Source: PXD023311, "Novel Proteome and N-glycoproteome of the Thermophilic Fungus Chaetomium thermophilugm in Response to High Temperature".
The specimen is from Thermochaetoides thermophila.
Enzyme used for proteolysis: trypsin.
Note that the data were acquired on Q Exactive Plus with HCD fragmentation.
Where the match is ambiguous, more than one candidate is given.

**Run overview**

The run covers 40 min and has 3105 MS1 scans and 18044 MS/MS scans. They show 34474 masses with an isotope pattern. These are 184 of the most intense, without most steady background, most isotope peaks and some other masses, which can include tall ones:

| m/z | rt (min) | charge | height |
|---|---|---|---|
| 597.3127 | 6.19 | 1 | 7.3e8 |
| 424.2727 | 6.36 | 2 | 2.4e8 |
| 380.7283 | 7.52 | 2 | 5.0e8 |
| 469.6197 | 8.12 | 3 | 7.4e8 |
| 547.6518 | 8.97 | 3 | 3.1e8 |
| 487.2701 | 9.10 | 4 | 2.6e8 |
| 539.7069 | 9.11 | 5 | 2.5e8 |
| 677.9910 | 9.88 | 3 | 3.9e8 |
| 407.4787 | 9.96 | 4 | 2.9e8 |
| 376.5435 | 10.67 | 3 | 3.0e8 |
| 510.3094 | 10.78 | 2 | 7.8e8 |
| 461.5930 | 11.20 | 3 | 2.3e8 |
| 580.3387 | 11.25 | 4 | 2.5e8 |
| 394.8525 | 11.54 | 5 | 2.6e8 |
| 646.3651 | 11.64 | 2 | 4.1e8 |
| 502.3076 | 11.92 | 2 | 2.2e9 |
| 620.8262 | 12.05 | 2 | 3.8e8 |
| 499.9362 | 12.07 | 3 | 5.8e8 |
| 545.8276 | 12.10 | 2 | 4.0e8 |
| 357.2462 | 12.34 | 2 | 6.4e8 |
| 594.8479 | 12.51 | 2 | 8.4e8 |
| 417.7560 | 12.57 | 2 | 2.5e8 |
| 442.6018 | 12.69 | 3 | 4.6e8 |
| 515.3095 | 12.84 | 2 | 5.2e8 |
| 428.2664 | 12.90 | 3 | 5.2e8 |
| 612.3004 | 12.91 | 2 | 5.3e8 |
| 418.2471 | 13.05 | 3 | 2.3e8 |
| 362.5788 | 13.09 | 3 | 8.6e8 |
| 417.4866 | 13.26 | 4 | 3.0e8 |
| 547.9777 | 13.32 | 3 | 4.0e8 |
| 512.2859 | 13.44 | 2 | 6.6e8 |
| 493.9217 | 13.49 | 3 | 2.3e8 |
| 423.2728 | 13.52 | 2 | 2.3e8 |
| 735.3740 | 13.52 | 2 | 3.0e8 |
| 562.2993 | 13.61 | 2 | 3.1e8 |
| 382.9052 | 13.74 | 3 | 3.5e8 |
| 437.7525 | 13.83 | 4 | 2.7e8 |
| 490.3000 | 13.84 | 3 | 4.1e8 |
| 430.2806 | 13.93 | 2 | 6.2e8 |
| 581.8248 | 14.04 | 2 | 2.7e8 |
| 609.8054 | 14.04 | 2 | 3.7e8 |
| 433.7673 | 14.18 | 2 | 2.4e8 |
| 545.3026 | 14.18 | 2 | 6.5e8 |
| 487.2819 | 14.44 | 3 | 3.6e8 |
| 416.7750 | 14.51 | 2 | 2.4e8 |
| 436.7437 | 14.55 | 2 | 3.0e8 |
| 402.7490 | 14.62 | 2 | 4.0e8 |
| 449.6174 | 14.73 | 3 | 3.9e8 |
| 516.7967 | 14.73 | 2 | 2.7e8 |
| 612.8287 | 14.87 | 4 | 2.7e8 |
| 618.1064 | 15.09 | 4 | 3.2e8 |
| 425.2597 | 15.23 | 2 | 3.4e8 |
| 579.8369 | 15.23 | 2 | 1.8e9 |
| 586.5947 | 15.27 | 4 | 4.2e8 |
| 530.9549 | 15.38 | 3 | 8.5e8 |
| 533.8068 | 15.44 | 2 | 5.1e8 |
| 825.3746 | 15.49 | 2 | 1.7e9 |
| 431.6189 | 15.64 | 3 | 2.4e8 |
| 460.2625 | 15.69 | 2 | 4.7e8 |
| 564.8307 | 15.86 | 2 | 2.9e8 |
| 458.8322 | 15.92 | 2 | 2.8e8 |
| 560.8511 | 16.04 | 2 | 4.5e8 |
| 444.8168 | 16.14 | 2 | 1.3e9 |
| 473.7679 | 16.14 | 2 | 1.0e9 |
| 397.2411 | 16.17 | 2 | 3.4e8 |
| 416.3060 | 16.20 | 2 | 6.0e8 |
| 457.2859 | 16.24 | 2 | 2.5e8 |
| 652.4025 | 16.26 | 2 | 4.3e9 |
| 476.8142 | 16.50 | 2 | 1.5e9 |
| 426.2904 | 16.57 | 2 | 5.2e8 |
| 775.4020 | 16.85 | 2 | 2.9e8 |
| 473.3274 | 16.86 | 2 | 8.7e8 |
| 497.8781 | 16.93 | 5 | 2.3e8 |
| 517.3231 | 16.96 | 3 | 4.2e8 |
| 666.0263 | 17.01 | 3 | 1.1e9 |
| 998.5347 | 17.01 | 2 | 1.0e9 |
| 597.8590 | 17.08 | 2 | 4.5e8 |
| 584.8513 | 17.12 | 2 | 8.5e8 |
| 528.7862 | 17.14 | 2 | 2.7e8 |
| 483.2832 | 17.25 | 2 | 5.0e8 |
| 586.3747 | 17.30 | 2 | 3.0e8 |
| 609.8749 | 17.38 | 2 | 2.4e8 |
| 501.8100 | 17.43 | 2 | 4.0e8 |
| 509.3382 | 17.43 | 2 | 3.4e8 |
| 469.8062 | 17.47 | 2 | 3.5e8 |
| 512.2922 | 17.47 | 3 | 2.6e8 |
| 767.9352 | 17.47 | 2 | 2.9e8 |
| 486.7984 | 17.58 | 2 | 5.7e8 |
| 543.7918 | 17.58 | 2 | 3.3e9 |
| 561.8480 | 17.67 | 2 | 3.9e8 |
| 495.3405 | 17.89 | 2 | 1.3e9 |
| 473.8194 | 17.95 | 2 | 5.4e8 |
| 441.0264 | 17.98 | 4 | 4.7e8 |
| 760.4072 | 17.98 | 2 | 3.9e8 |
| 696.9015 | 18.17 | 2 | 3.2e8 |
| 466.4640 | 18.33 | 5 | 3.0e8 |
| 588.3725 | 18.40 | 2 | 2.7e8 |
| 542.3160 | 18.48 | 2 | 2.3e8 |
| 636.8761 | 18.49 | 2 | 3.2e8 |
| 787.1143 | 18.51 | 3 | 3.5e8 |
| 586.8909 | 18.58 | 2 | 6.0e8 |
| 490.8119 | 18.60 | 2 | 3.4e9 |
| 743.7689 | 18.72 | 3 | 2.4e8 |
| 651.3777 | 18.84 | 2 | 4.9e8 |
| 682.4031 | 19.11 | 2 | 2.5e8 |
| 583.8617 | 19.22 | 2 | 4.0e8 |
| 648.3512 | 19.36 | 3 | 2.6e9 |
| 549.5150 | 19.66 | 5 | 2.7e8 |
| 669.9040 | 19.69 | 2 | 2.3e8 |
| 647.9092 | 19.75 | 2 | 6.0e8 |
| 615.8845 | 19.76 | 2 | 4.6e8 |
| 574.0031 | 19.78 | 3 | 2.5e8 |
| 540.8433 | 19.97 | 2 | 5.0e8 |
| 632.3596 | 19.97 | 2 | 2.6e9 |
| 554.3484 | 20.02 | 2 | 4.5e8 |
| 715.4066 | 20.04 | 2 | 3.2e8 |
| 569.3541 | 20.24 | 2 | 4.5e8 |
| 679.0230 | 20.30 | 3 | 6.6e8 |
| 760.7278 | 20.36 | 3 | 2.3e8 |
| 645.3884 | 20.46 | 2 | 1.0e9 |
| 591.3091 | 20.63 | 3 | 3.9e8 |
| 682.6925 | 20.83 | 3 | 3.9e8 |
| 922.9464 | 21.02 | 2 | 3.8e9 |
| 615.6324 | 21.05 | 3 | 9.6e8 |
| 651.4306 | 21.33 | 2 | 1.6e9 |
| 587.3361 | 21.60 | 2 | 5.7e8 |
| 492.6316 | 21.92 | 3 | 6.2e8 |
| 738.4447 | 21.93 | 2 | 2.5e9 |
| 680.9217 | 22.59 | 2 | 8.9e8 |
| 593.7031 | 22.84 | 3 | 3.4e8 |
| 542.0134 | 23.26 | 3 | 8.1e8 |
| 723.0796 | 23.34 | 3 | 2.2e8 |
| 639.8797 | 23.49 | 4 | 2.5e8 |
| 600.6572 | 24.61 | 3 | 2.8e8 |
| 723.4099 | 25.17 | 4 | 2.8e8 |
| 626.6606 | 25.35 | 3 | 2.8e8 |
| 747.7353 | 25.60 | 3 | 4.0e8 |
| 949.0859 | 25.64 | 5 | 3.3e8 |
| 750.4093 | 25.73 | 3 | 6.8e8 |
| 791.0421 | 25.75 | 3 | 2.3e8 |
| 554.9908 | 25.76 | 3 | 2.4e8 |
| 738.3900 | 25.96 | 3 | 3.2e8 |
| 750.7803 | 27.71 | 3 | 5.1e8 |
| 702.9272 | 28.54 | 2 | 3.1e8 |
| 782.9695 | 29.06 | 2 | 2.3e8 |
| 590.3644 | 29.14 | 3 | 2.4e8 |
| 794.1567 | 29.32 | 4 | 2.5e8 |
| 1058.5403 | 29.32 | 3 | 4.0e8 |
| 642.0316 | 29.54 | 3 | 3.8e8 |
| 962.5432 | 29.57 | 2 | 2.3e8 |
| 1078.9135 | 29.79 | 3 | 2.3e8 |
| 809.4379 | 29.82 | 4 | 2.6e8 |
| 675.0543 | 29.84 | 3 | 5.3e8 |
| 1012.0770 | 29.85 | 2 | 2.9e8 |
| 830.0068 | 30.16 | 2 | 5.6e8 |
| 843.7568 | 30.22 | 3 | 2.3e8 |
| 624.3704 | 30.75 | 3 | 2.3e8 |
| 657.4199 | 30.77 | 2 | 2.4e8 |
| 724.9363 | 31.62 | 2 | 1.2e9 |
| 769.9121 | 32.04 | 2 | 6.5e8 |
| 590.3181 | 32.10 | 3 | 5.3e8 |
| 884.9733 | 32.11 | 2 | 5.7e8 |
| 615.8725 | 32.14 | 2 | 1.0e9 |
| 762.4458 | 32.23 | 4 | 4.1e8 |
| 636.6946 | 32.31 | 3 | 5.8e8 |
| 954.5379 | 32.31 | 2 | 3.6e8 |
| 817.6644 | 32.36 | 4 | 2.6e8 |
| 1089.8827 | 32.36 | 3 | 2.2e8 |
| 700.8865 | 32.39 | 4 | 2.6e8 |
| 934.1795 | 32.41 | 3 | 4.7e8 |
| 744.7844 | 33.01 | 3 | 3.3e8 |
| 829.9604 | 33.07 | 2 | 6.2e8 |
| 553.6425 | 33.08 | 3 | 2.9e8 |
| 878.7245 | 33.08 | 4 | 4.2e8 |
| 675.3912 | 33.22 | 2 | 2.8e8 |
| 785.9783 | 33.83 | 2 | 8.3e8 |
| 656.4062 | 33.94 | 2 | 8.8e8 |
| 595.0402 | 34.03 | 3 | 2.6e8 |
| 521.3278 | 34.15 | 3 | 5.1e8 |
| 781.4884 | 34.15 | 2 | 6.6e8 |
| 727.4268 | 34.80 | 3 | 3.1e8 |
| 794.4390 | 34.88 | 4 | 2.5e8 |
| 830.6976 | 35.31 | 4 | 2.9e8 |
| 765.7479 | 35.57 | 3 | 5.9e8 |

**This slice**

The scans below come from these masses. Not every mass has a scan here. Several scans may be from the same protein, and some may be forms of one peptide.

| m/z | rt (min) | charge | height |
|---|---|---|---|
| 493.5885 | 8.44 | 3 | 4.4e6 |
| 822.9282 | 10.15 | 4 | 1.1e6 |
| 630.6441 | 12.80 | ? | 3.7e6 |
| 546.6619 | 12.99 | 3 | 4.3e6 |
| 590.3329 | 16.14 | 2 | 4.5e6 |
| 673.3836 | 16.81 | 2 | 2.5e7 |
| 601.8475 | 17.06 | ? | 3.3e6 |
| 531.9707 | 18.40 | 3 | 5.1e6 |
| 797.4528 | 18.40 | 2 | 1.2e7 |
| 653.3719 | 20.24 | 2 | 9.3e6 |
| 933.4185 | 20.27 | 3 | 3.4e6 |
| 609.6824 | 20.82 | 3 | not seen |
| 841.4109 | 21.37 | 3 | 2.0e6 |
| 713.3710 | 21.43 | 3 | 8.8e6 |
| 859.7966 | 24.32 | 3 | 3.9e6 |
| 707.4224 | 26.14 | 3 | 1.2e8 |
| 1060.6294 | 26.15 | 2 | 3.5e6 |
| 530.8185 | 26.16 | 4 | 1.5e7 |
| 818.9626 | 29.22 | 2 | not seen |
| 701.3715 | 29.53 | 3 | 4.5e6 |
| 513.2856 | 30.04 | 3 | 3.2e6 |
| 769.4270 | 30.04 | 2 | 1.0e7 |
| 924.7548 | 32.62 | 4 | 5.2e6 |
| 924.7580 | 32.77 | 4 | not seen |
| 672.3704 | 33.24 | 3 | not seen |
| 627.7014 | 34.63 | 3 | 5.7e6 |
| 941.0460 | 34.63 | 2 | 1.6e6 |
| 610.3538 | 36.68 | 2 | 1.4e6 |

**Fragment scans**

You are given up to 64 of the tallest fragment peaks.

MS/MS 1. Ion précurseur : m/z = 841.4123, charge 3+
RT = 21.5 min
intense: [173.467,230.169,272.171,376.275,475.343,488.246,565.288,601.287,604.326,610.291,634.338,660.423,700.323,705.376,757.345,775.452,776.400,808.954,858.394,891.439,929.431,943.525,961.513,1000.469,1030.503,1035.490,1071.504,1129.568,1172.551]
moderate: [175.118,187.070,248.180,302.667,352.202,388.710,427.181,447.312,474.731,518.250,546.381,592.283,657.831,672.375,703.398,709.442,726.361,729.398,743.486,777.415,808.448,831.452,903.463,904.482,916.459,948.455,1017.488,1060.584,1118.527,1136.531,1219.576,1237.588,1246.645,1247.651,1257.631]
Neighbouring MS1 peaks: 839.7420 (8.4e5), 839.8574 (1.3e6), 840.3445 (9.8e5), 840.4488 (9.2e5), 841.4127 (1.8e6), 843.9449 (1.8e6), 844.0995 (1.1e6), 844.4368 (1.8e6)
Annotation:
175.118,y1
230.169,whole tag
272.171,y2
488.246,y4
634.338,b4
700.323,y6
705.376,b5
757.345,y7
858.394,y8
891.439,b7
929.431,y9
948.455,b8
1000.469,y10
1017.488,b9-H2O
1035.490,b9
1071.504,y11
1118.527,b10-H2O
1136.531,b10
1172.551,y12
1219.576,b11-H2O
1237.588,b11
First choice: [TMT6plex]-FDAAAADGSTTITAAATGPDSEPR
Chance of being right: 99%
Other contenders: none
From: Uncharacterized protein (CTHT_0006720, G0RYH6, Chaetomium thermophilum)

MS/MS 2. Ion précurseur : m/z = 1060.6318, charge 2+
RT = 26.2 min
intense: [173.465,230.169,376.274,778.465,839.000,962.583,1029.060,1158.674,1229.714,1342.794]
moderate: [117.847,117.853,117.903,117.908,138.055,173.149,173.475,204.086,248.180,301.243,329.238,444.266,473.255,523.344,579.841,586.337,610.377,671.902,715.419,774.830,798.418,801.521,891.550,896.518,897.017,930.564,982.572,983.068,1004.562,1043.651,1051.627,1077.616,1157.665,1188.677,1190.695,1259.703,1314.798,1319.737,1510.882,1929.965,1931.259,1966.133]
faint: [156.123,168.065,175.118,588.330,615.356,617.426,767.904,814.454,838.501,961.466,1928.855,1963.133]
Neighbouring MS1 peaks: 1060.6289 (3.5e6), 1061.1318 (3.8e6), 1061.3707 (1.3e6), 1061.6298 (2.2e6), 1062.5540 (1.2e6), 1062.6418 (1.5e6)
Annotation:
230.169,whole tag
301.243,a1
329.238,b1
376.274,y1
444.266,b2
523.344,y2
579.841,b6^2
610.377,y3
615.356,b7^2
671.902,b8^2
715.419,internal-DK[TMT6plex]EL
778.465,y5
801.521,b3
839.000,y11^2
891.550,y6
896.518,y12^2
897.017,y12^2 iso1
930.564,b4
962.583,y7
1043.651,b5
1051.627,prec-H2O^2
1077.616,y8
1158.674,b6
1190.695,y9
1229.714,b7
1314.798,a8
1319.737,y10
1342.794,b8
1510.882,b10
First choice: [TMT6plex]-VDK[TMT6plex]ELDALPASFK[TMT6plex]
Chance of being right: 99%
Other contenders: none
From: amidase (CTHT_0059210, G0SD75, Chaetomium thermophilum)

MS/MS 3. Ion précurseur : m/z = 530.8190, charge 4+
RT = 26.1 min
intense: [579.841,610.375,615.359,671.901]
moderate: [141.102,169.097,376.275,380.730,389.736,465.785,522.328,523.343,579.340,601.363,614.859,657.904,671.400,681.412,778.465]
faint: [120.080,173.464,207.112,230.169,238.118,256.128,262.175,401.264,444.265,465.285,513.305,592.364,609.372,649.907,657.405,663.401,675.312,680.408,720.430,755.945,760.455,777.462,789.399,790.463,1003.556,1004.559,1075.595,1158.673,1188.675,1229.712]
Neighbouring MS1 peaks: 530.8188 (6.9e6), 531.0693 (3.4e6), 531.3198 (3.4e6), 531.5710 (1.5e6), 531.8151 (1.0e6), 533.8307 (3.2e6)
Same neutral mass as scan 2, at another charge and at about the same time. Shared peaks include that scan's b6^2, b7, b7^2, b8^2, y1, y2, y3 and y5.
Annotation:
120.080,F immonium
141.102,internal-PA-CO
169.097,internal-PA
230.169,whole tag
238.118,internal-PAS-H2O
256.128,internal-PAS
262.175,y2^2
376.275,y1
380.730,y5-H2O^2
389.736,y5^2
401.264,b3^2
444.265,b2
465.785,b4^2
522.328,b5^2
523.343,y2
579.841,b6^2
592.364,y3-H2O
610.375,y3
615.359,b7^2
663.401,y4-H2O
671.901,b8^2
681.412,y4
720.430,b9^2
755.945,b10^2
760.455,y5-H2O
778.465,y5
790.463,b11-H2O^2
1158.673,b6
1229.712,b7
First choice: [TMT6plex]-VDK[TMT6plex]ELDALPASFK[TMT6plex]
Chance of being right: 99%
Other contenders: none
From: amidase (CTHT_0059210, G0SD75, Chaetomium thermophilum)

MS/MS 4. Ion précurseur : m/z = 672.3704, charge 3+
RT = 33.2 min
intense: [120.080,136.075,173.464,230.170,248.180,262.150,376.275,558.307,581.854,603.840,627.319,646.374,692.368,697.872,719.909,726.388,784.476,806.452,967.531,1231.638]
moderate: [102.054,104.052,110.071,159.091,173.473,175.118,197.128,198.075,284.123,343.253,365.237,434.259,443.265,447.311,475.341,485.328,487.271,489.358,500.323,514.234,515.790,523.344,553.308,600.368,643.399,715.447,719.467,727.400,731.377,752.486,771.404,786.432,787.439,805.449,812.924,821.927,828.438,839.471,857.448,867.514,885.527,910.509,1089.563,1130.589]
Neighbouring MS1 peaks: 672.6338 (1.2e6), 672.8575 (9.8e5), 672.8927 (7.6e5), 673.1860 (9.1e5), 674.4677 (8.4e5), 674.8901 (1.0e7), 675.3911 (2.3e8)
Annotation:
110.071,H immonium
136.075,Y immonium
175.118,y1
230.170,whole tag
262.150,y2
487.271,b3
514.234,y4
558.307,b4
627.319,y5
726.388,y6
784.476,b6
839.471,y7
867.514,b7-H2O
885.527,b7
910.509,y8
967.531,y9
1130.589,y10
1231.638,y11
First choice: [TMT6plex]-AADALITYGALVLHDSR
Chance of being right: 90%
Other contenders: none
From: Isopenicillin N synthase-like Fe(2+) 2OG dioxygenase domain-containing protein (CTHT_0021570, G0S3K4, Chaetomium thermophilum)

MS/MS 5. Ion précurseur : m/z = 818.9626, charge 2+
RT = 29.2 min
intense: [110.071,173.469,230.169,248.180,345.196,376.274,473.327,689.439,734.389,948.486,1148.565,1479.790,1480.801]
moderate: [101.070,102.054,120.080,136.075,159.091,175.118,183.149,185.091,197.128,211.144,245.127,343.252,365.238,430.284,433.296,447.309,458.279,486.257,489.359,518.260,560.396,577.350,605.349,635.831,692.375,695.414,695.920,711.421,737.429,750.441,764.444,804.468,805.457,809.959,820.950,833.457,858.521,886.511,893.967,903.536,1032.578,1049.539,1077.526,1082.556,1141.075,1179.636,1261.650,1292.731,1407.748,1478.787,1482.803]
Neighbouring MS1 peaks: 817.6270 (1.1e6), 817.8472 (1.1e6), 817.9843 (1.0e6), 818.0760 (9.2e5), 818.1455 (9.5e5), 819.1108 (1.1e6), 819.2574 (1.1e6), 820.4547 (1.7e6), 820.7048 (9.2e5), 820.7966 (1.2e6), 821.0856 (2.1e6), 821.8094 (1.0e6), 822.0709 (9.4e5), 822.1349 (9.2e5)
Annotation:
102.054,E immonium
120.080,F immonium
230.169,whole tag
345.196,b1
376.274,y1
430.284,a2
458.279,b2
489.359,y2
560.396,y3
577.350,a3
605.349,b3
689.439,y4
734.389,b4
804.468,y5
809.959,prec-H2O^2
833.457,b5
886.511,y6-NH3
903.536,y6
948.486,b6
1032.578,y7
1049.539,a7
1077.526,b7
1148.565,b8
1179.636,y8
1261.650,b9
1292.731,y9
First choice: [TMT6plex]-N[Deamidated]LFEVDEAIK[TMT6plex]
Chance of being right: 99%
Other contenders: none
From: Ketol-acid reductoisomerase, mitochondrial (CTHT_0051680, G0SDG3, Chaetomium thermophilum)

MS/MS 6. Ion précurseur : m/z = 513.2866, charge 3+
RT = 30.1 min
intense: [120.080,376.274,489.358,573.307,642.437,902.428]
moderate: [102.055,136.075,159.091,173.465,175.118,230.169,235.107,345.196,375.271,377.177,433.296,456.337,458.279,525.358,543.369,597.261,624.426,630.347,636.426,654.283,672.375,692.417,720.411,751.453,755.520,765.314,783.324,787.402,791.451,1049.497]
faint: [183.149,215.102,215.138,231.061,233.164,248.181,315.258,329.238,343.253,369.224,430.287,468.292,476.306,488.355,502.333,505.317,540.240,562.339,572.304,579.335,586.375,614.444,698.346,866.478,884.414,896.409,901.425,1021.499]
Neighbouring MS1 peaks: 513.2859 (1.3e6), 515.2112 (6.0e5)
Annotation:
120.080,F immonium
215.102,internal-DV
230.169,whole tag
231.061,internal-DD
345.196,b1
376.274,y1
430.287,a2
458.279,b2
489.358,y2
573.307,b3
636.426,y3
672.375,b4
751.453,y4
787.402,b5
866.478,y5
884.414,b6-H2O
902.428,b6
1021.499,a7
1049.497,b7
First choice: [TMT6plex]-DIDVDDFIK[TMT6plex]
Chance of being right: 98%
Other contenders: none
From: Serine/threonine-protein phosphatase (CTHT_0053250, G0SDW6, Chaetomium thermophilum)

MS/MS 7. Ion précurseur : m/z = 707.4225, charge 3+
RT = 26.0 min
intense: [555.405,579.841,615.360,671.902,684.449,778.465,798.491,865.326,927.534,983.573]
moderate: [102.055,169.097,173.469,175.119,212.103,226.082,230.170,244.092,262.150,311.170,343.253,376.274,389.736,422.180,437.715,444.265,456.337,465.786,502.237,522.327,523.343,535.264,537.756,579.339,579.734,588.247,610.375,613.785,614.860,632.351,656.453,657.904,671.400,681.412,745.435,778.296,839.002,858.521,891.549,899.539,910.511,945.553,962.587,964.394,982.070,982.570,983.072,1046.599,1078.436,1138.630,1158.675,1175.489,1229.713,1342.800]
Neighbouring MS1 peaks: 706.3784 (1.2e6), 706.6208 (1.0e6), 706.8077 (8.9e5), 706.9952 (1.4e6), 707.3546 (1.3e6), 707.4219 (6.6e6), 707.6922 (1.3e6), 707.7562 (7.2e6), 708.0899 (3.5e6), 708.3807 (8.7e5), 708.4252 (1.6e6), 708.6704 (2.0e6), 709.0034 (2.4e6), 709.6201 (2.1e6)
Same neutral mass as scan 3, in a different charge state and at about the same time. Recurring here: scan 3's b7^2, b8^2, y1, y2, y3, y4, y5 and y5^2.
Annotation:
102.055,E immonium
169.097,internal-PA
230.170,whole tag
376.274,y1
389.736,y5^2
444.265,b2
465.786,b4^2
522.327,b5^2
523.343,y2
579.841,b6^2
610.375,y3
615.360,b7^2
671.902,b8^2
681.412,y4
778.465,y5
839.002,y11^2
891.549,y6
945.553,y7-NH3
962.587,y7
1158.675,b6
1229.713,b7
1342.800,b8
First choice: [TMT6plex]-VDK[TMT6plex]ELDALPASFK[TMT6plex]
Chance of being right: 99%
Other contenders: none
From: amidase (CTHT_0059210, G0SD75, Chaetomium thermophilum)
Probable second peptide in the scan: [TMT6plex]-YHTGADEATSIIVNFPR, charge 3, m/z 707.37; its peaks: y1 175.119, y5 632.351, y6 745.435, y7 858.521, y9 1046.599

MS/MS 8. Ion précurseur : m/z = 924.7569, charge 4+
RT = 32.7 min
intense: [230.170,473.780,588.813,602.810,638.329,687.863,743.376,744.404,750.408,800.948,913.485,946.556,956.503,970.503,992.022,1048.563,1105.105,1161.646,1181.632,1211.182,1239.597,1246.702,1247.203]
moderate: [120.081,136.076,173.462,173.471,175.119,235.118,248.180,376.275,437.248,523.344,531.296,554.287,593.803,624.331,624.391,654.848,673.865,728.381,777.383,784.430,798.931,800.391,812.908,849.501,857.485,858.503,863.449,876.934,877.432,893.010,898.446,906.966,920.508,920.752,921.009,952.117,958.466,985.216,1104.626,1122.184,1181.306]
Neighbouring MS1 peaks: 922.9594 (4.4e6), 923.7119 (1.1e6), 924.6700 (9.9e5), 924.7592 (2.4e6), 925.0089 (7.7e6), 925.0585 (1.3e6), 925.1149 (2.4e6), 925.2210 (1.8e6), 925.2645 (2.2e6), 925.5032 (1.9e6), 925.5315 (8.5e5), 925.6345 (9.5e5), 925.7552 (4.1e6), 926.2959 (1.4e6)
Annotation:
120.081,F immonium
136.076,Y immonium
175.119,y1
230.170,whole tag
235.118,internal-PH
437.248,y3
531.296,b3
593.803,b10-H2O^2
602.810,b10^2
638.329,b11^2
687.863,b12^2
743.376,b5
744.404,b13^2
798.931,y11^2
800.391,b6
800.948,b14^2
857.485,b15^2
863.449,y12^2
893.010,b16^2
906.966,y13^2
913.485,b7
956.503,y14^2
970.503,b8
985.216,y25^3
992.022,y15^2
1048.563,y16^2
1105.105,y17^2
1161.646,y18^2
1211.182,y19^2
1239.597,y10
1246.702,y20^2
1247.203,y20^2 iso1
First choice: [TMT6plex]-EATPDGLGPHAVLLLAVSEK[TMT6plex]PFQQ[Deamidated]ATEYVR
Chance of being right: 50%
Other contenders: [TMT6plex]-EATPDGLGPHAVLLLAVSEK[TMT6plex]PFQ[Deamidated]QATEYVR [45%]
From: alcohol dehydrogenase (CTHT_0004620, G0RXX4, Chaetomium thermophilum)

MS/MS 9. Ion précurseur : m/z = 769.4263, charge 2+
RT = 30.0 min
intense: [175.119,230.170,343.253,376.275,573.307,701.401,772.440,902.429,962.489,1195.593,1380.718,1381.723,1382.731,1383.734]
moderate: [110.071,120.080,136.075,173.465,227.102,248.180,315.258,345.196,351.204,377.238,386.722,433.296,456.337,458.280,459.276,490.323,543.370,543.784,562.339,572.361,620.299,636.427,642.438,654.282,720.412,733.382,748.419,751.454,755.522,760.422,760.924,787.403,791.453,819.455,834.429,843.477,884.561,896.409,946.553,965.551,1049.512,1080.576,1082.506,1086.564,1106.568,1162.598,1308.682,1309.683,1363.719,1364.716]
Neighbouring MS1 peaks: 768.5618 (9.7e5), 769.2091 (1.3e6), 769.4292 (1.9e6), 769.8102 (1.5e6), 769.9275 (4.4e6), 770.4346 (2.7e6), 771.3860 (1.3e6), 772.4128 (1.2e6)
The same neutral mass as scan 6, at another charge and at about the same time. Shared peaks include scan 6's b1, b2, b3, b5, b6, y1, y3 and y4.
Annotation:
120.080,F immonium
230.170,whole tag
345.196,b1
376.275,y1
458.280,b2
573.307,b3
636.427,y3
751.454,y4
760.422,prec-H2O^2
760.924,prec-H2O^2 iso1
787.403,b5
902.429,b6
965.551,y6
1080.576,y7
First choice: [TMT6plex]-DIDVDDFIK[TMT6plex]
Chance of being right: 90%
Other contenders: none
From: Serine/threonine-protein phosphatase (CTHT_0053250, G0SDW6, Chaetomium thermophilum)

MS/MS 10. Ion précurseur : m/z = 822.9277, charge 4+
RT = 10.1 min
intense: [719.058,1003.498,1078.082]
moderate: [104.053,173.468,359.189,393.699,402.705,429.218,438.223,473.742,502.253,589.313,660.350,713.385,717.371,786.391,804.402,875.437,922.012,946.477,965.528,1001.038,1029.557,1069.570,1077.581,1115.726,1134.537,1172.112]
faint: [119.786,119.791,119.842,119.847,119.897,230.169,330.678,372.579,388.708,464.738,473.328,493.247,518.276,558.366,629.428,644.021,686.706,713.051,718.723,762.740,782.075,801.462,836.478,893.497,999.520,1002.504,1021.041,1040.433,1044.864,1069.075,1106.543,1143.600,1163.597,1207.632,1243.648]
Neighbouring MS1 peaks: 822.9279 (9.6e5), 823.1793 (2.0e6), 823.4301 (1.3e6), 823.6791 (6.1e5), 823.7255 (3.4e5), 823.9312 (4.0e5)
Annotation:
104.053,M immonium
230.169,whole tag
372.579,y5^3
473.328,y2
518.276,b4
558.366,y5^2
589.313,b5
629.428,y3
644.021,y13^3
660.350,b6
686.706,y15^3
717.371,b7
719.058,y16^3
762.740,y17^3
786.391,b8-H2O
804.402,b8
836.478,y10^2
875.437,b9
893.497,y11^2
922.012,y12^2
946.477,b10
965.528,y13^2
1001.038,y14^2
1003.498,b11
1021.041,y15-NH3^2
1029.557,y15^2
1069.075,y16-H2O^2
1069.570,y16-NH3^2
1078.082,y16^2
1106.543,a12
1115.726,y5
1134.537,b12
1143.600,y17^2
1163.597,y18-NH3^2
1172.112,y18^2
1207.632,y19^2
First choice: [TMT6plex]-GGSSAAGSAAGMPGASGNAQNQDK[TMT6plex]ERPK[TMT6plex]
Chance of being right: 99%
Other contenders: none
From: Sm domain-containing protein (CTHT_0011670, G0S0Y4, Chaetomium thermophilum)

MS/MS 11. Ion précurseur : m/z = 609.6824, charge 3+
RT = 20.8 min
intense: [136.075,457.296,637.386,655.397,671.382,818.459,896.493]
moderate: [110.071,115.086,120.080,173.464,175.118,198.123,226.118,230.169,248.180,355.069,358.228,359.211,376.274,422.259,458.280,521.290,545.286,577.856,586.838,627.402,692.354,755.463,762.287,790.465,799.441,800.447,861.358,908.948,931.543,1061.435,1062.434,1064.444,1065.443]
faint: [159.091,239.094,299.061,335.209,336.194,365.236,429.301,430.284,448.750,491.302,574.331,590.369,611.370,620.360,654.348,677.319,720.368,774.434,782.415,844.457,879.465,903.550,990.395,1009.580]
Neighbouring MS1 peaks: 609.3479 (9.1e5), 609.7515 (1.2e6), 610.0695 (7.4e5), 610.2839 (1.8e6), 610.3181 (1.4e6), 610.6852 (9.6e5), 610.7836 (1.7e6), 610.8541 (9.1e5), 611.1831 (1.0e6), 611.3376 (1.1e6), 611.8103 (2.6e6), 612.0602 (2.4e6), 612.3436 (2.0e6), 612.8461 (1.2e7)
Annotation:
136.075,Y immonium
175.118,y1
198.123,internal-PQ-CO
226.118,internal-PQ
230.169,whole tag
336.194,y6^2
358.228,b2
429.301,a3
448.750,y8^2
457.296,b3
574.331,y5
627.402,a5
637.386,b5-H2O
655.397,b5
671.382,y6
782.415,y7-NH3
790.465,a6
799.441,y7
800.447,b6-H2O
818.459,b6
879.465,y8-NH3
896.493,y8
903.550,a7
931.543,b7
1009.580,y9
First choice: [TMT6plex]-GAVPTYLPQPQATVR
Chance of being right: 99%
Other contenders: none
From: Mitochondrial exoribonuclease II-like protein (CTHT_0059740, G0SEU5, Chaetomium thermophilum)

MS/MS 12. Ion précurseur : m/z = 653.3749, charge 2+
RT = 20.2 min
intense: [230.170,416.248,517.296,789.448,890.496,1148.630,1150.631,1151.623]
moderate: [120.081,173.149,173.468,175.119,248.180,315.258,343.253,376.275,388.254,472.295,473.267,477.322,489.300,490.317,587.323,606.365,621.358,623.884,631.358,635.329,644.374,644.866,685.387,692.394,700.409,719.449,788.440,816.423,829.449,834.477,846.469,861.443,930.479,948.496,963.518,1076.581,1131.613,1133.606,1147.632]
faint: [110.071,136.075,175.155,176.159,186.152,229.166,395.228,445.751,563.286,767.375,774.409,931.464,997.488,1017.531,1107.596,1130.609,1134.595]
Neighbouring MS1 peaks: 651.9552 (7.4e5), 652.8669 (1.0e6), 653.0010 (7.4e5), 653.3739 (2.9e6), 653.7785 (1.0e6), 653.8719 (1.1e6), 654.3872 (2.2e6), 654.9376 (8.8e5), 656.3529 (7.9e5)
Annotation:
230.170,whole tag
376.275,y1
388.254,a1
395.228,y5^2
416.248,b1
445.751,y6^2
489.300,a2
490.317,y2
517.296,b2
621.358,y3
685.387,b4
692.394,y4
789.448,y5
816.423,b5
890.496,y6
First choice: [TMT6plex]-WTPAMNK[TMT6plex]
Chance of being right: 99%
Other contenders: none
From: Isopenicillin N synthase-like Fe(2+) 2OG dioxygenase domain-containing protein (CTHT_0021570, G0S3K4, Chaetomium thermophilum)

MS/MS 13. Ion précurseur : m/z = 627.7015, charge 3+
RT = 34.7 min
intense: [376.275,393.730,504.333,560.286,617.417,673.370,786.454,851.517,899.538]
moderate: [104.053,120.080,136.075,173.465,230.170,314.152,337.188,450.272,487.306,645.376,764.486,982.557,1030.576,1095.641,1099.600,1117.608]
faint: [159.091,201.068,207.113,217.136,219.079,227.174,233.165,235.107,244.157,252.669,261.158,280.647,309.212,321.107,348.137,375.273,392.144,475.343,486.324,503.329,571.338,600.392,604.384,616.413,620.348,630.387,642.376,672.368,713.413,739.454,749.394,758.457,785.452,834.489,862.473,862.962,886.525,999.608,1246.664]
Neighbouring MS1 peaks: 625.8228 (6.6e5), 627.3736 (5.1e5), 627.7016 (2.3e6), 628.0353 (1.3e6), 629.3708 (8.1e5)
Annotation:
104.053,M immonium
120.080,F immonium
201.068,internal-MS-H2O
207.113,internal-SF-CO
219.079,internal-MS
227.174,internal-II
230.170,whole tag
233.165,internal-FL-CO
235.107,internal-SF
244.157,y2-NH3^2
252.669,y2^2
261.158,internal-FL
309.212,y3^2
376.275,y1
486.324,y2-H2O
487.306,y2-NH3
504.333,y2
560.286,b3
600.392,y3-NH3
617.417,y3
645.376,a4
673.370,b4
758.457,a5
764.486,y4
786.454,b5
834.489,y5-NH3
851.517,y5
899.538,b6
982.557,y6
1030.576,b7
1095.641,y7
1099.600,b8-H2O
1117.608,b8
1246.664,b9-H2O
First choice: [TMT6plex]-DSQIILMSFLQK[TMT6plex]
Chance of being right: 99%
Other contenders: none
From: chitin synthase (CTHT_0059710, G0SEU2, Chaetomium thermophilum)

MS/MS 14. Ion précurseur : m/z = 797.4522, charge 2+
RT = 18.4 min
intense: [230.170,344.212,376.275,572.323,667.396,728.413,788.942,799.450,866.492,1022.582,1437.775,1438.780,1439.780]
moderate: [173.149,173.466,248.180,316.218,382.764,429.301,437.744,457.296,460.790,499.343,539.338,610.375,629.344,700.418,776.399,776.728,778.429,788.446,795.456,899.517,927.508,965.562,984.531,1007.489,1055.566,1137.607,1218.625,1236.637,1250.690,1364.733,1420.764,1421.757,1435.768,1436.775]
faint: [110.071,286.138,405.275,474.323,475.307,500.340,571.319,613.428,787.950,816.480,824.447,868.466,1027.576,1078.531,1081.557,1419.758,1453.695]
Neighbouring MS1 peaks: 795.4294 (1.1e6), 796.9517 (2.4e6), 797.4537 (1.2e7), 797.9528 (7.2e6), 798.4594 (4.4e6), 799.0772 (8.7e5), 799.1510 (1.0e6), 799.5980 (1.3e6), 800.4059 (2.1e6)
Annotation:
230.170,whole tag
286.138,internal-LN[Deamidated]G
316.218,a1
344.212,b1
376.275,y1
429.301,a2
457.296,b2
539.338,y2
572.323,b3
610.375,y3
629.344,b4
667.396,y4
700.418,a5
728.413,b5
778.429,y5-NH3
788.446,prec-H2O^2
788.942,prec-NH3^2
795.456,y5
799.450,b6
866.492,y6
899.517,a7
927.508,b7
965.562,y7
984.531,b8
1022.582,y8
1027.576,a9
1055.566,b9
1137.607,y9
1218.625,b10
1250.690,y10
First choice: [TMT6plex]-NLN[Deamidated]GVAQGAYK[TMT6plex]
Chance of being right: 99%
Other contenders: none
From: amidase (CTHT_0059210, G0SD75, Chaetomium thermophilum)

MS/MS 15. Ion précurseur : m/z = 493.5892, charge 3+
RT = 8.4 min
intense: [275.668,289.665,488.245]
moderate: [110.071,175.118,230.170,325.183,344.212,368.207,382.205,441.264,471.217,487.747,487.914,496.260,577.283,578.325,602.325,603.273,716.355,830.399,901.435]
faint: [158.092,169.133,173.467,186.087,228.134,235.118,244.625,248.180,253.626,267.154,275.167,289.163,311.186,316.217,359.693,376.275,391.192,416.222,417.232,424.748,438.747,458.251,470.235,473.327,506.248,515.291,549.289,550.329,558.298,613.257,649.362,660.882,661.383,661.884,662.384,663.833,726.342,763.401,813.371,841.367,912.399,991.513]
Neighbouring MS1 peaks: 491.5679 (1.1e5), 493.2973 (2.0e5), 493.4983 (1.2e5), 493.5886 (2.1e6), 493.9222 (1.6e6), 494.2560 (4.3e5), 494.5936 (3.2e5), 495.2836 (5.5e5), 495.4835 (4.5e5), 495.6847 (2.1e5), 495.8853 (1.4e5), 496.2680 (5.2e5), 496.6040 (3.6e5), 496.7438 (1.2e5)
Annotation:
110.071,H immonium
158.092,y1-NH3
175.118,y1
186.087,internal-AN
228.134,internal-NL
230.170,whole tag
235.118,internal-PH
244.625,y4^2
289.665,b3^2
316.217,a1
325.183,b4^2
344.212,b1
382.205,b5^2
391.192,y3
438.747,b6^2
441.264,b2
470.235,y4-H2O
471.217,y4-NH3
487.747,b7-NH3^2
487.914,prec-NH3^3
488.245,y4
496.260,b7^2
550.329,a3
578.325,b3
603.273,y5
649.362,b4
716.355,y6
763.401,b5
813.371,y7-NH3
830.399,y7
901.435,y8
991.513,b7
First choice: [TMT6plex]-NPHANLDPSER
Chance of being right: 99%
Other contenders: none
From: Uncharacterized protein (CTHT_0006720, G0RYH6, Chaetomium thermophilum)

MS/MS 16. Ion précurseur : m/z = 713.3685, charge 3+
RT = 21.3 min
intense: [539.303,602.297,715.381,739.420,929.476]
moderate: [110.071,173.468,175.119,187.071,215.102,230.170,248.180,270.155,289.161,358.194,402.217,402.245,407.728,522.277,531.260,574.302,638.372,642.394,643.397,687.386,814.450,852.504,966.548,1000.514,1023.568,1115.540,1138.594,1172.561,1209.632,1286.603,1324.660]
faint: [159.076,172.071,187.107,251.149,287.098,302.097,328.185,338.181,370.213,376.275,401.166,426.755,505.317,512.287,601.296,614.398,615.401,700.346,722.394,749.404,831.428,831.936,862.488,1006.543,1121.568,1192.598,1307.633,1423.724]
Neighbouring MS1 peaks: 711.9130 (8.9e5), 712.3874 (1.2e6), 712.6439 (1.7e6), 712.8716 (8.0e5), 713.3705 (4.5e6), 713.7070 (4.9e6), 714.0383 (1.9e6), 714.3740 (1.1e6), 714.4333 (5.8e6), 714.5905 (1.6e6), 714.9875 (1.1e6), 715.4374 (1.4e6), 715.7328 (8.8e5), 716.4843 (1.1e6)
Annotation:
110.071,H immonium
159.076,internal-DA-CO
172.071,internal-GN
175.119,y1
187.071,internal-DA
187.107,internal-VD-CO
215.102,internal-VD
230.170,whole tag
251.149,internal-HL
270.155,y4^2
287.098,internal-DGN
289.161,y2
302.097,internal-DAD
328.185,internal-IVD
338.181,internal-TVH
370.213,y6^2
401.166,internal-VDAD
402.217,b2
402.245,y3
426.755,y7^2
512.287,y9^2
522.277,y4-NH3
531.260,b3
539.303,y4
574.302,a4
602.297,b4
638.372,y5
687.386,a5
715.381,b5
722.394,y6-NH3
739.420,y6
814.450,b6
852.504,y7
929.476,b7
966.548,y8
1000.514,b8
1006.543,y9-NH3
1023.568,y9
1115.540,b9
1121.568,y10-NH3
1138.594,y10
1172.561,b10
1192.598,y11-NH3
1209.632,y11
1286.603,b11
1307.633,y12-NH3
1324.660,y12
1423.724,y13
First choice: [TMT6plex]-GDEAIVDADGNITVHLNR
Chance of being right: 99%
Other contenders: none
From: Single-stranded DNA binding protein 12k chain-like protein (CTHT_0028860, G0S7U6, Chaetomium thermophilum)

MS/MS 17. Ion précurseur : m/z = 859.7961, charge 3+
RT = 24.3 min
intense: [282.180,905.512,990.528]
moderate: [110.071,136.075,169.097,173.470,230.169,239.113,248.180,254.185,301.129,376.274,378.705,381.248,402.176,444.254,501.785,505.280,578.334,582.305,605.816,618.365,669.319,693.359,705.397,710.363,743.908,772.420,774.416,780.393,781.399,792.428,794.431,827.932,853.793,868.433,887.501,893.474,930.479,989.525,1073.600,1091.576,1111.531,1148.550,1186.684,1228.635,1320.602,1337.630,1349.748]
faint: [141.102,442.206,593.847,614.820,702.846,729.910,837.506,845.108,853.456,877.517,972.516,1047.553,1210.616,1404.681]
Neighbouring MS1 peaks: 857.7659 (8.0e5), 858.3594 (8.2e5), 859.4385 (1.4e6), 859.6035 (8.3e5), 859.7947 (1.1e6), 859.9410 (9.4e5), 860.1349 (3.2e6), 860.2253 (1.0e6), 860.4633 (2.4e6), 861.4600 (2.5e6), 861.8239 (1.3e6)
Annotation:
110.071,H immonium
136.075,Y immonium
141.102,internal-PA-CO
169.097,internal-PA
230.169,whole tag
239.113,internal-HT
282.180,internal-LPA
301.129,internal-YH
376.274,y1
402.176,internal-YHT
505.280,b3
578.334,y3
582.305,internal-PAIYH
605.816,y9-H2O^2
614.820,y9^2
618.365,b4
693.359,y4
705.397,b5
743.908,b12^2
774.416,b6-H2O
780.393,y5
792.428,b6
794.431,b13^2
827.932,y13-H2O^2
853.793,prec-H2O^3
877.517,a7
887.501,b7-H2O
893.474,y6
905.512,b7
972.516,y7-H2O
990.528,y7
1073.600,b9
1091.576,y8
1186.684,b10
1210.616,y9-H2O
1228.635,y9
1349.748,b11
First choice: [TMT6plex]-SSTISSLPAIYHTPLSDSDK[TMT6plex]
Chance of being right: 99%
Other contenders: none
From: amidase (CTHT_0059210, G0SD75, Chaetomium thermophilum)

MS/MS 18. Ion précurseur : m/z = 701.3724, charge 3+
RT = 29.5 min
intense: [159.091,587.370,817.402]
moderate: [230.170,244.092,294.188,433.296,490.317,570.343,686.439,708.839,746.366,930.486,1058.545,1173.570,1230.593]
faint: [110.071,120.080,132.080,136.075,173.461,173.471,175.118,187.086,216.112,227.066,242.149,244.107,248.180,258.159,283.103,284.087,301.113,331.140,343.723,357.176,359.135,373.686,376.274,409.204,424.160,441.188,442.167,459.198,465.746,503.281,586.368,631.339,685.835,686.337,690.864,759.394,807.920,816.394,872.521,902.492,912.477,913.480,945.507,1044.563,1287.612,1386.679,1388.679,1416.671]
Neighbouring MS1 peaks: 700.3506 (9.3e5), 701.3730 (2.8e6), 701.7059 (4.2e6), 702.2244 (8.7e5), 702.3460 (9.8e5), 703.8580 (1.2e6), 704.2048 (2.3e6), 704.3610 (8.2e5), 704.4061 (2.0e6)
Annotation: -
First choice: unidentified

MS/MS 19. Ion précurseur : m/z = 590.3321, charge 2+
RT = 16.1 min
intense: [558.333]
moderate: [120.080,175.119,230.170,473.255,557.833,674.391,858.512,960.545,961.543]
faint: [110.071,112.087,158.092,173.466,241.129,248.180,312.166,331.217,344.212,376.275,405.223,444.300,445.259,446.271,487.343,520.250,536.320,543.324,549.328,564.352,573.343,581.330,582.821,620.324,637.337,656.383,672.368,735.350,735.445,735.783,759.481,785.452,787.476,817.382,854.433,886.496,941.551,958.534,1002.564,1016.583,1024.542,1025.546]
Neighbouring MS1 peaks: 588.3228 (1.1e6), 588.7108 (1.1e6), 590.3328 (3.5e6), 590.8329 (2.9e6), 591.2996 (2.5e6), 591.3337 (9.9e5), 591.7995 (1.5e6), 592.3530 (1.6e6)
Annotation:
112.087,R-NH3 immonium
158.092,y1-NH3
175.119,y1
230.170,whole tag
331.217,b1
444.300,b2
543.324,y5-CH4SO
558.333,prec-CH4SO^2
573.343,b3
581.330,prec-H2O^2
656.383,b4-H2O
672.368,y6-CH4SO
674.391,b4
759.481,a5
785.452,y7-CH4SO
787.476,b5
858.512,b6
941.551,b7-CH4SO
First choice: [TMT6plex]-TLETIAM[Oxidation]R
Chance of being right: 90%
Other contenders: none
From: Isopenicillin N synthase-like Fe(2+) 2OG dioxygenase domain-containing protein (CTHT_0021570, G0S3K4, Chaetomium thermophilum)

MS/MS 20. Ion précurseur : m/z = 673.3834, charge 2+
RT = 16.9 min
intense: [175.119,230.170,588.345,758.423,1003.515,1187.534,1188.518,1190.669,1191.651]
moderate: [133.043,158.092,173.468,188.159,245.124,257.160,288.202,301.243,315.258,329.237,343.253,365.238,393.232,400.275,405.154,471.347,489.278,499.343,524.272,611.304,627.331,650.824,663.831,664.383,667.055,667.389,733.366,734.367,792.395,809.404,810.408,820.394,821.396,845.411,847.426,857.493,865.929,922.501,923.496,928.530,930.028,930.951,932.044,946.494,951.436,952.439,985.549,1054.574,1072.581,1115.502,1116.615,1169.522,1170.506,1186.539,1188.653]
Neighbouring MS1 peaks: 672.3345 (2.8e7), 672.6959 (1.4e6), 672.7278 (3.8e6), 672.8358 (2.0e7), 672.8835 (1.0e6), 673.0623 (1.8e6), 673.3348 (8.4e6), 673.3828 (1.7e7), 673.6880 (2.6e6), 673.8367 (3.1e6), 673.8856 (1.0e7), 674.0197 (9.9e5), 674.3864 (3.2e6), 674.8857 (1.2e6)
Annotation:
158.092,y1-NH3
175.119,y1
230.170,whole tag
257.160,y2-NH3
315.258,a1
343.253,b1
400.275,b2
471.347,a3
489.278,y5
499.343,b3
588.345,y6
664.383,prec-H2O^2
758.423,b6
847.426,y9
857.493,b7
928.530,b8
946.494,y10
985.549,b9
1003.515,y11
1054.574,b10-H2O
1072.581,b10
First choice: [TMT6plex]-IGVGSDVAGSVR
Chance of being right: 99%
Other contenders: none
From: amidase (CTHT_0059210, G0SD75, Chaetomium thermophilum)
Probable second peptide in the scan: [TMT6plex]-YMSPTLC[Carbamidomethyl]SR, charge 2, m/z 672.33; its peaks: b2 524.272, b3 611.304, y6 733.366, b5 809.404, y7 820.394, y8 951.436

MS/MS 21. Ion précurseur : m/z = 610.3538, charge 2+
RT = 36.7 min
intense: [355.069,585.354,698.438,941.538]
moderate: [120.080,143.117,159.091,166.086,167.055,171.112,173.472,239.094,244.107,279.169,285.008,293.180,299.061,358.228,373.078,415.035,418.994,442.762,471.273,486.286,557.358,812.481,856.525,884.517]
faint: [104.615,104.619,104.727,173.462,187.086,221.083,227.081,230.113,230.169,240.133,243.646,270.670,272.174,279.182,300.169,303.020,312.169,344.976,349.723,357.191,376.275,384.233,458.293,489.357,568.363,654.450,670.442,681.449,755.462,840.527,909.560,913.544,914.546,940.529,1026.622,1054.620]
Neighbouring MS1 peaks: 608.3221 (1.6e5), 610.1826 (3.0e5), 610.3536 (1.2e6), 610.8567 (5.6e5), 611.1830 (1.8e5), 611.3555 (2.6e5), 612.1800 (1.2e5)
Annotation:
120.080,F immonium
143.117,internal-GI-CO
159.091,W immonium
166.086,y1
171.112,internal-GI
230.169,whole tag
244.107,internal-WG
272.174,internal-LW-CO
279.169,y2
300.169,internal-LW
357.191,internal-LWG
358.228,b1
458.293,a2
486.286,b2
557.358,a3
585.354,b3
670.442,a4
698.438,b4
856.525,a5
884.517,b5
913.544,a6
914.546,a6 iso1
941.538,b6
1026.622,a7
1054.620,b7
First choice: [TMT6plex]-QQVLWGIF
Chance of being right: 99%
Other contenders: none
From: Ecp2 effector protein-like domain-containing protein (CTHT_0056270, G0SC81, Chaetomium thermophilum)

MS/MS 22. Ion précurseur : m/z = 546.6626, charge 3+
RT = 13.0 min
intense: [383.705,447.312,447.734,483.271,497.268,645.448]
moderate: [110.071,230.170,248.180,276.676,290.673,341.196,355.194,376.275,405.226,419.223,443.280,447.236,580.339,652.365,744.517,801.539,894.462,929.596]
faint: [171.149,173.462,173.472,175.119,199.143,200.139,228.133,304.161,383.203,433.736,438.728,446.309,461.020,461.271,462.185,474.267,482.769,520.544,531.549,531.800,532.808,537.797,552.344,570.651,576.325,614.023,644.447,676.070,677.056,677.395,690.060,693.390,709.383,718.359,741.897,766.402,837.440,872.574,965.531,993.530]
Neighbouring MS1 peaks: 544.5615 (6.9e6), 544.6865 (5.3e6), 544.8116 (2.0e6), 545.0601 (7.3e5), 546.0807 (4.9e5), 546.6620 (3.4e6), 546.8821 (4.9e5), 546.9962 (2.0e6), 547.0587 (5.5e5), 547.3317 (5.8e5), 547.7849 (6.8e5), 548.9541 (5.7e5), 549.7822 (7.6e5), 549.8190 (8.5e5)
Annotation:
110.071,H immonium
171.149,internal-VV-CO
199.143,internal-VV
228.133,internal-AGV
230.170,whole tag
290.673,b4^2
355.194,b5^2
376.275,y1
383.705,b6^2
419.223,b7^2
438.728,b8-H2O^2
443.280,b3
447.312,y2
447.734,b8^2
497.268,b9^2
537.797,b10-H2O^2
552.344,a4
580.339,b4
645.448,y4
709.383,b5
744.517,y5
766.402,b6
801.539,y6
837.440,b7
872.574,y7
894.462,b8
929.596,y8
965.531,a9
993.530,b9
First choice: [TMT6plex]-VGGHEGAGVVVAK[TMT6plex]
Chance of being right: 99%
Other contenders: none
From: alcohol dehydrogenase (CTHT_0004620, G0RXX4, Chaetomium thermophilum)

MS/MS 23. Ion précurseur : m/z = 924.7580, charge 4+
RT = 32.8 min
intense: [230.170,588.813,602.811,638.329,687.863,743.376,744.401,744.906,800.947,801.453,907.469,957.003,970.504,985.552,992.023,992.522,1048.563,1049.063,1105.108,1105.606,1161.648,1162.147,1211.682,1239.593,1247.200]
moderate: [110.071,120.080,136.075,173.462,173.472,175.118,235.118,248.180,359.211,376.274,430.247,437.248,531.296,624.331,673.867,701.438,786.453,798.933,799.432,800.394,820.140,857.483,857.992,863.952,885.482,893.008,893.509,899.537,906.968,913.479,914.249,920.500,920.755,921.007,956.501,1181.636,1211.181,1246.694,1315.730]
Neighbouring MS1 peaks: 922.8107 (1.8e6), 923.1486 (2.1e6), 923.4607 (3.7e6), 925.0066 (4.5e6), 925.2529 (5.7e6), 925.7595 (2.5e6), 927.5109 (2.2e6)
Annotation:
110.071,H immonium
120.080,F immonium
136.075,Y immonium
175.118,y1
230.170,whole tag
235.118,internal-PH
359.211,b1
430.247,b2
437.248,y3
531.296,b3
602.811,b10^2
638.329,b11^2
687.863,b12^2
743.376,b5
744.401,b13^2
744.906,b13^2 iso1
798.933,y11^2
799.432,y11^2 iso1
800.394,b6
800.947,b14^2
801.453,b14^2 iso1
857.483,b15^2
857.992,b15^2 iso1
885.482,a7
893.008,b16^2
893.509,b16^2 iso1
906.968,y13^2
907.469,y13^2 iso1
913.479,b7
920.500,prec-NH3^4
920.755,prec-NH3^4 iso1
921.007,prec-NH3^4 iso2
956.501,y14^2
957.003,y14^2 iso1
970.504,b8
992.023,y15^2
992.522,y15^2 iso1
1048.563,y16^2
1049.063,y16^2 iso1
1105.108,y17^2
1105.606,y17^2 iso1
1161.648,y18^2
1211.181,y19^2
1239.593,y10
1246.694,y20^2
First choice: [TMT6plex]-EATPDGLGPHAVLLLAVSEK[TMT6plex]PFQQ[Deamidated]ATEYVR
Chance of being right: 50%
Other contenders: [TMT6plex]-EATPDGLGPHAVLLLAVSEK[TMT6plex]PFQ[Deamidated]QATEYVR [45%]
From: alcohol dehydrogenase (CTHT_0004620, G0RXX4, Chaetomium thermophilum)

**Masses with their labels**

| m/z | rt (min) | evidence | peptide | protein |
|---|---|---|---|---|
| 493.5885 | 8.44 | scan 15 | [TMT6plex]-NPHANLDPSER | Uncharacterized protein (G0RYH6) |
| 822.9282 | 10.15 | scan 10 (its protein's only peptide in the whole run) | [TMT6plex]-GGSSAAGSAAGMPGASGNAQNQDK[TMT6plex]ERPK[TMT6plex] | Sm domain-containing protein (G0S0Y4) (rests on one peptide) |
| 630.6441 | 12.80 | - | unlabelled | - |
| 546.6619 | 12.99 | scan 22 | [TMT6plex]-VGGHEGAGVVVAK[TMT6plex] | alcohol dehydrogenase (G0RXX4) |
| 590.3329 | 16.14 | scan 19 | [TMT6plex]-TLETIAM[Oxidation]R | Isopenicillin N synthase-like Fe(2+) 2OG dioxygenase domain-containing protein (G0S3K4) |
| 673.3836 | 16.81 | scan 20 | [TMT6plex]-IGVGSDVAGSVR | amidase (G0SD75) |
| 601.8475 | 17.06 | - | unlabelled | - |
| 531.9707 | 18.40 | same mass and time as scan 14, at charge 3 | [TMT6plex]-NLN[Deamidated]GVAQGAYK[TMT6plex] | amidase (G0SD75) |
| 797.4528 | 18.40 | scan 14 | [TMT6plex]-NLN[Deamidated]GVAQGAYK[TMT6plex] | amidase (G0SD75) |
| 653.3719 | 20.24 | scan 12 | [TMT6plex]-WTPAMNK[TMT6plex] | Isopenicillin N synthase-like Fe(2+) 2OG dioxygenase domain-containing protein (G0S3K4) |
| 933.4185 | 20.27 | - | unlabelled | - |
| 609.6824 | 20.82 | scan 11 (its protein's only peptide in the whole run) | [TMT6plex]-GAVPTYLPQPQATVR | Mitochondrial exoribonuclease II-like protein (G0SEU5) (rests on one peptide) |
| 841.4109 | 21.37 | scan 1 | [TMT6plex]-FDAAAADGSTTITAAATGPDSEPR | Uncharacterized protein (G0RYH6) |
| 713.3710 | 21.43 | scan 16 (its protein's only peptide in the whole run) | [TMT6plex]-GDEAIVDADGNITVHLNR | Single-stranded DNA binding protein 12k chain-like protein (G0S7U6) (rests on one peptide) |
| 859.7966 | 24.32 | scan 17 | [TMT6plex]-SSTISSLPAIYHTPLSDSDK[TMT6plex] | amidase (G0SD75) |
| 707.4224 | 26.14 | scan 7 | [TMT6plex]-VDK[TMT6plex]ELDALPASFK[TMT6plex] | amidase (G0SD75) |
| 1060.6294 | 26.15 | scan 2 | [TMT6plex]-VDK[TMT6plex]ELDALPASFK[TMT6plex] | amidase (G0SD75) |
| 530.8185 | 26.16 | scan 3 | [TMT6plex]-VDK[TMT6plex]ELDALPASFK[TMT6plex] | amidase (G0SD75) |
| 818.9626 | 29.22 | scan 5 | [TMT6plex]-N[Deamidated]LFEVDEAIK[TMT6plex] | Ketol-acid reductoisomerase, mitochondrial (G0SDG3) |
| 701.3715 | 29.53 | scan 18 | unlabelled | - |
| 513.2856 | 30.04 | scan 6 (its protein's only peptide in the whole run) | [TMT6plex]-DIDVDDFIK[TMT6plex] | Serine/threonine-protein phosphatase (G0SDW6) (rests on one peptide) |
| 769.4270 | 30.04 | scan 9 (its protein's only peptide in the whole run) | [TMT6plex]-DIDVDDFIK[TMT6plex] | Serine/threonine-protein phosphatase (G0SDW6) (rests on one peptide) |
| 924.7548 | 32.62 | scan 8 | [TMT6plex]-EATPDGLGPHAVLLLAVSEK[TMT6plex]PFQQ[Deamidated]ATEYVR (site uncertain) | alcohol dehydrogenase (G0RXX4) |
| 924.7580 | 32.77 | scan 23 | [TMT6plex]-EATPDGLGPHAVLLLAVSEK[TMT6plex]PFQQ[Deamidated]ATEYVR (site uncertain) | alcohol dehydrogenase (G0RXX4) |
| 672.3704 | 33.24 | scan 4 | [TMT6plex]-AADALITYGALVLHDSR | Isopenicillin N synthase-like Fe(2+) 2OG dioxygenase domain-containing protein (G0S3K4) |
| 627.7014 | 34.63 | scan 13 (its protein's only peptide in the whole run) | [TMT6plex]-DSQIILMSFLQK[TMT6plex] | chitin synthase (G0SEU2) (rests on one peptide) |
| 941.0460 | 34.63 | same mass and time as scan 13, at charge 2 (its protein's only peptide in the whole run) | [TMT6plex]-DSQIILMSFLQK[TMT6plex] | chitin synthase (G0SEU2) (rests on one peptide) |
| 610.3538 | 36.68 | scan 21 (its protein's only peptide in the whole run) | [TMT6plex]-QQVLWGIF | Ecp2 effector protein-like domain-containing protein (G0SC81) (rests on one peptide) |

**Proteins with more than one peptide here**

- Scans 1 and 15: 2 peptides of Uncharacterized protein (CTHT_0006720, G0RYH6, Chaetomium thermophilum). These scans cover residues 527-550 and 735-745 of its 894 residues.
- Scans 2, 3, 7, 14, 17 and 20: 4 peptides of amidase (CTHT_0059210, G0SD75, Chaetomium thermophilum). These scans cover residues 22-41, 207-218, 485-497 and 500-510 of its 561 residues.
- Scans 4, 12 and 19: 3 peptides of Isopenicillin N synthase-like Fe(2+) 2OG dioxygenase domain-containing protein (CTHT_0021570, G0S3K4, Chaetomium thermophilum). These scans cover residues 35-51, 164-170 and 297-304 of its 441 residues.
- Scans 8, 22 and 23: 2 peptides of alcohol dehydrogenase (CTHT_0004620, G0RXX4, Chaetomium thermophilum). These scans cover residues 67-79 and 237-266 of its 353 residues.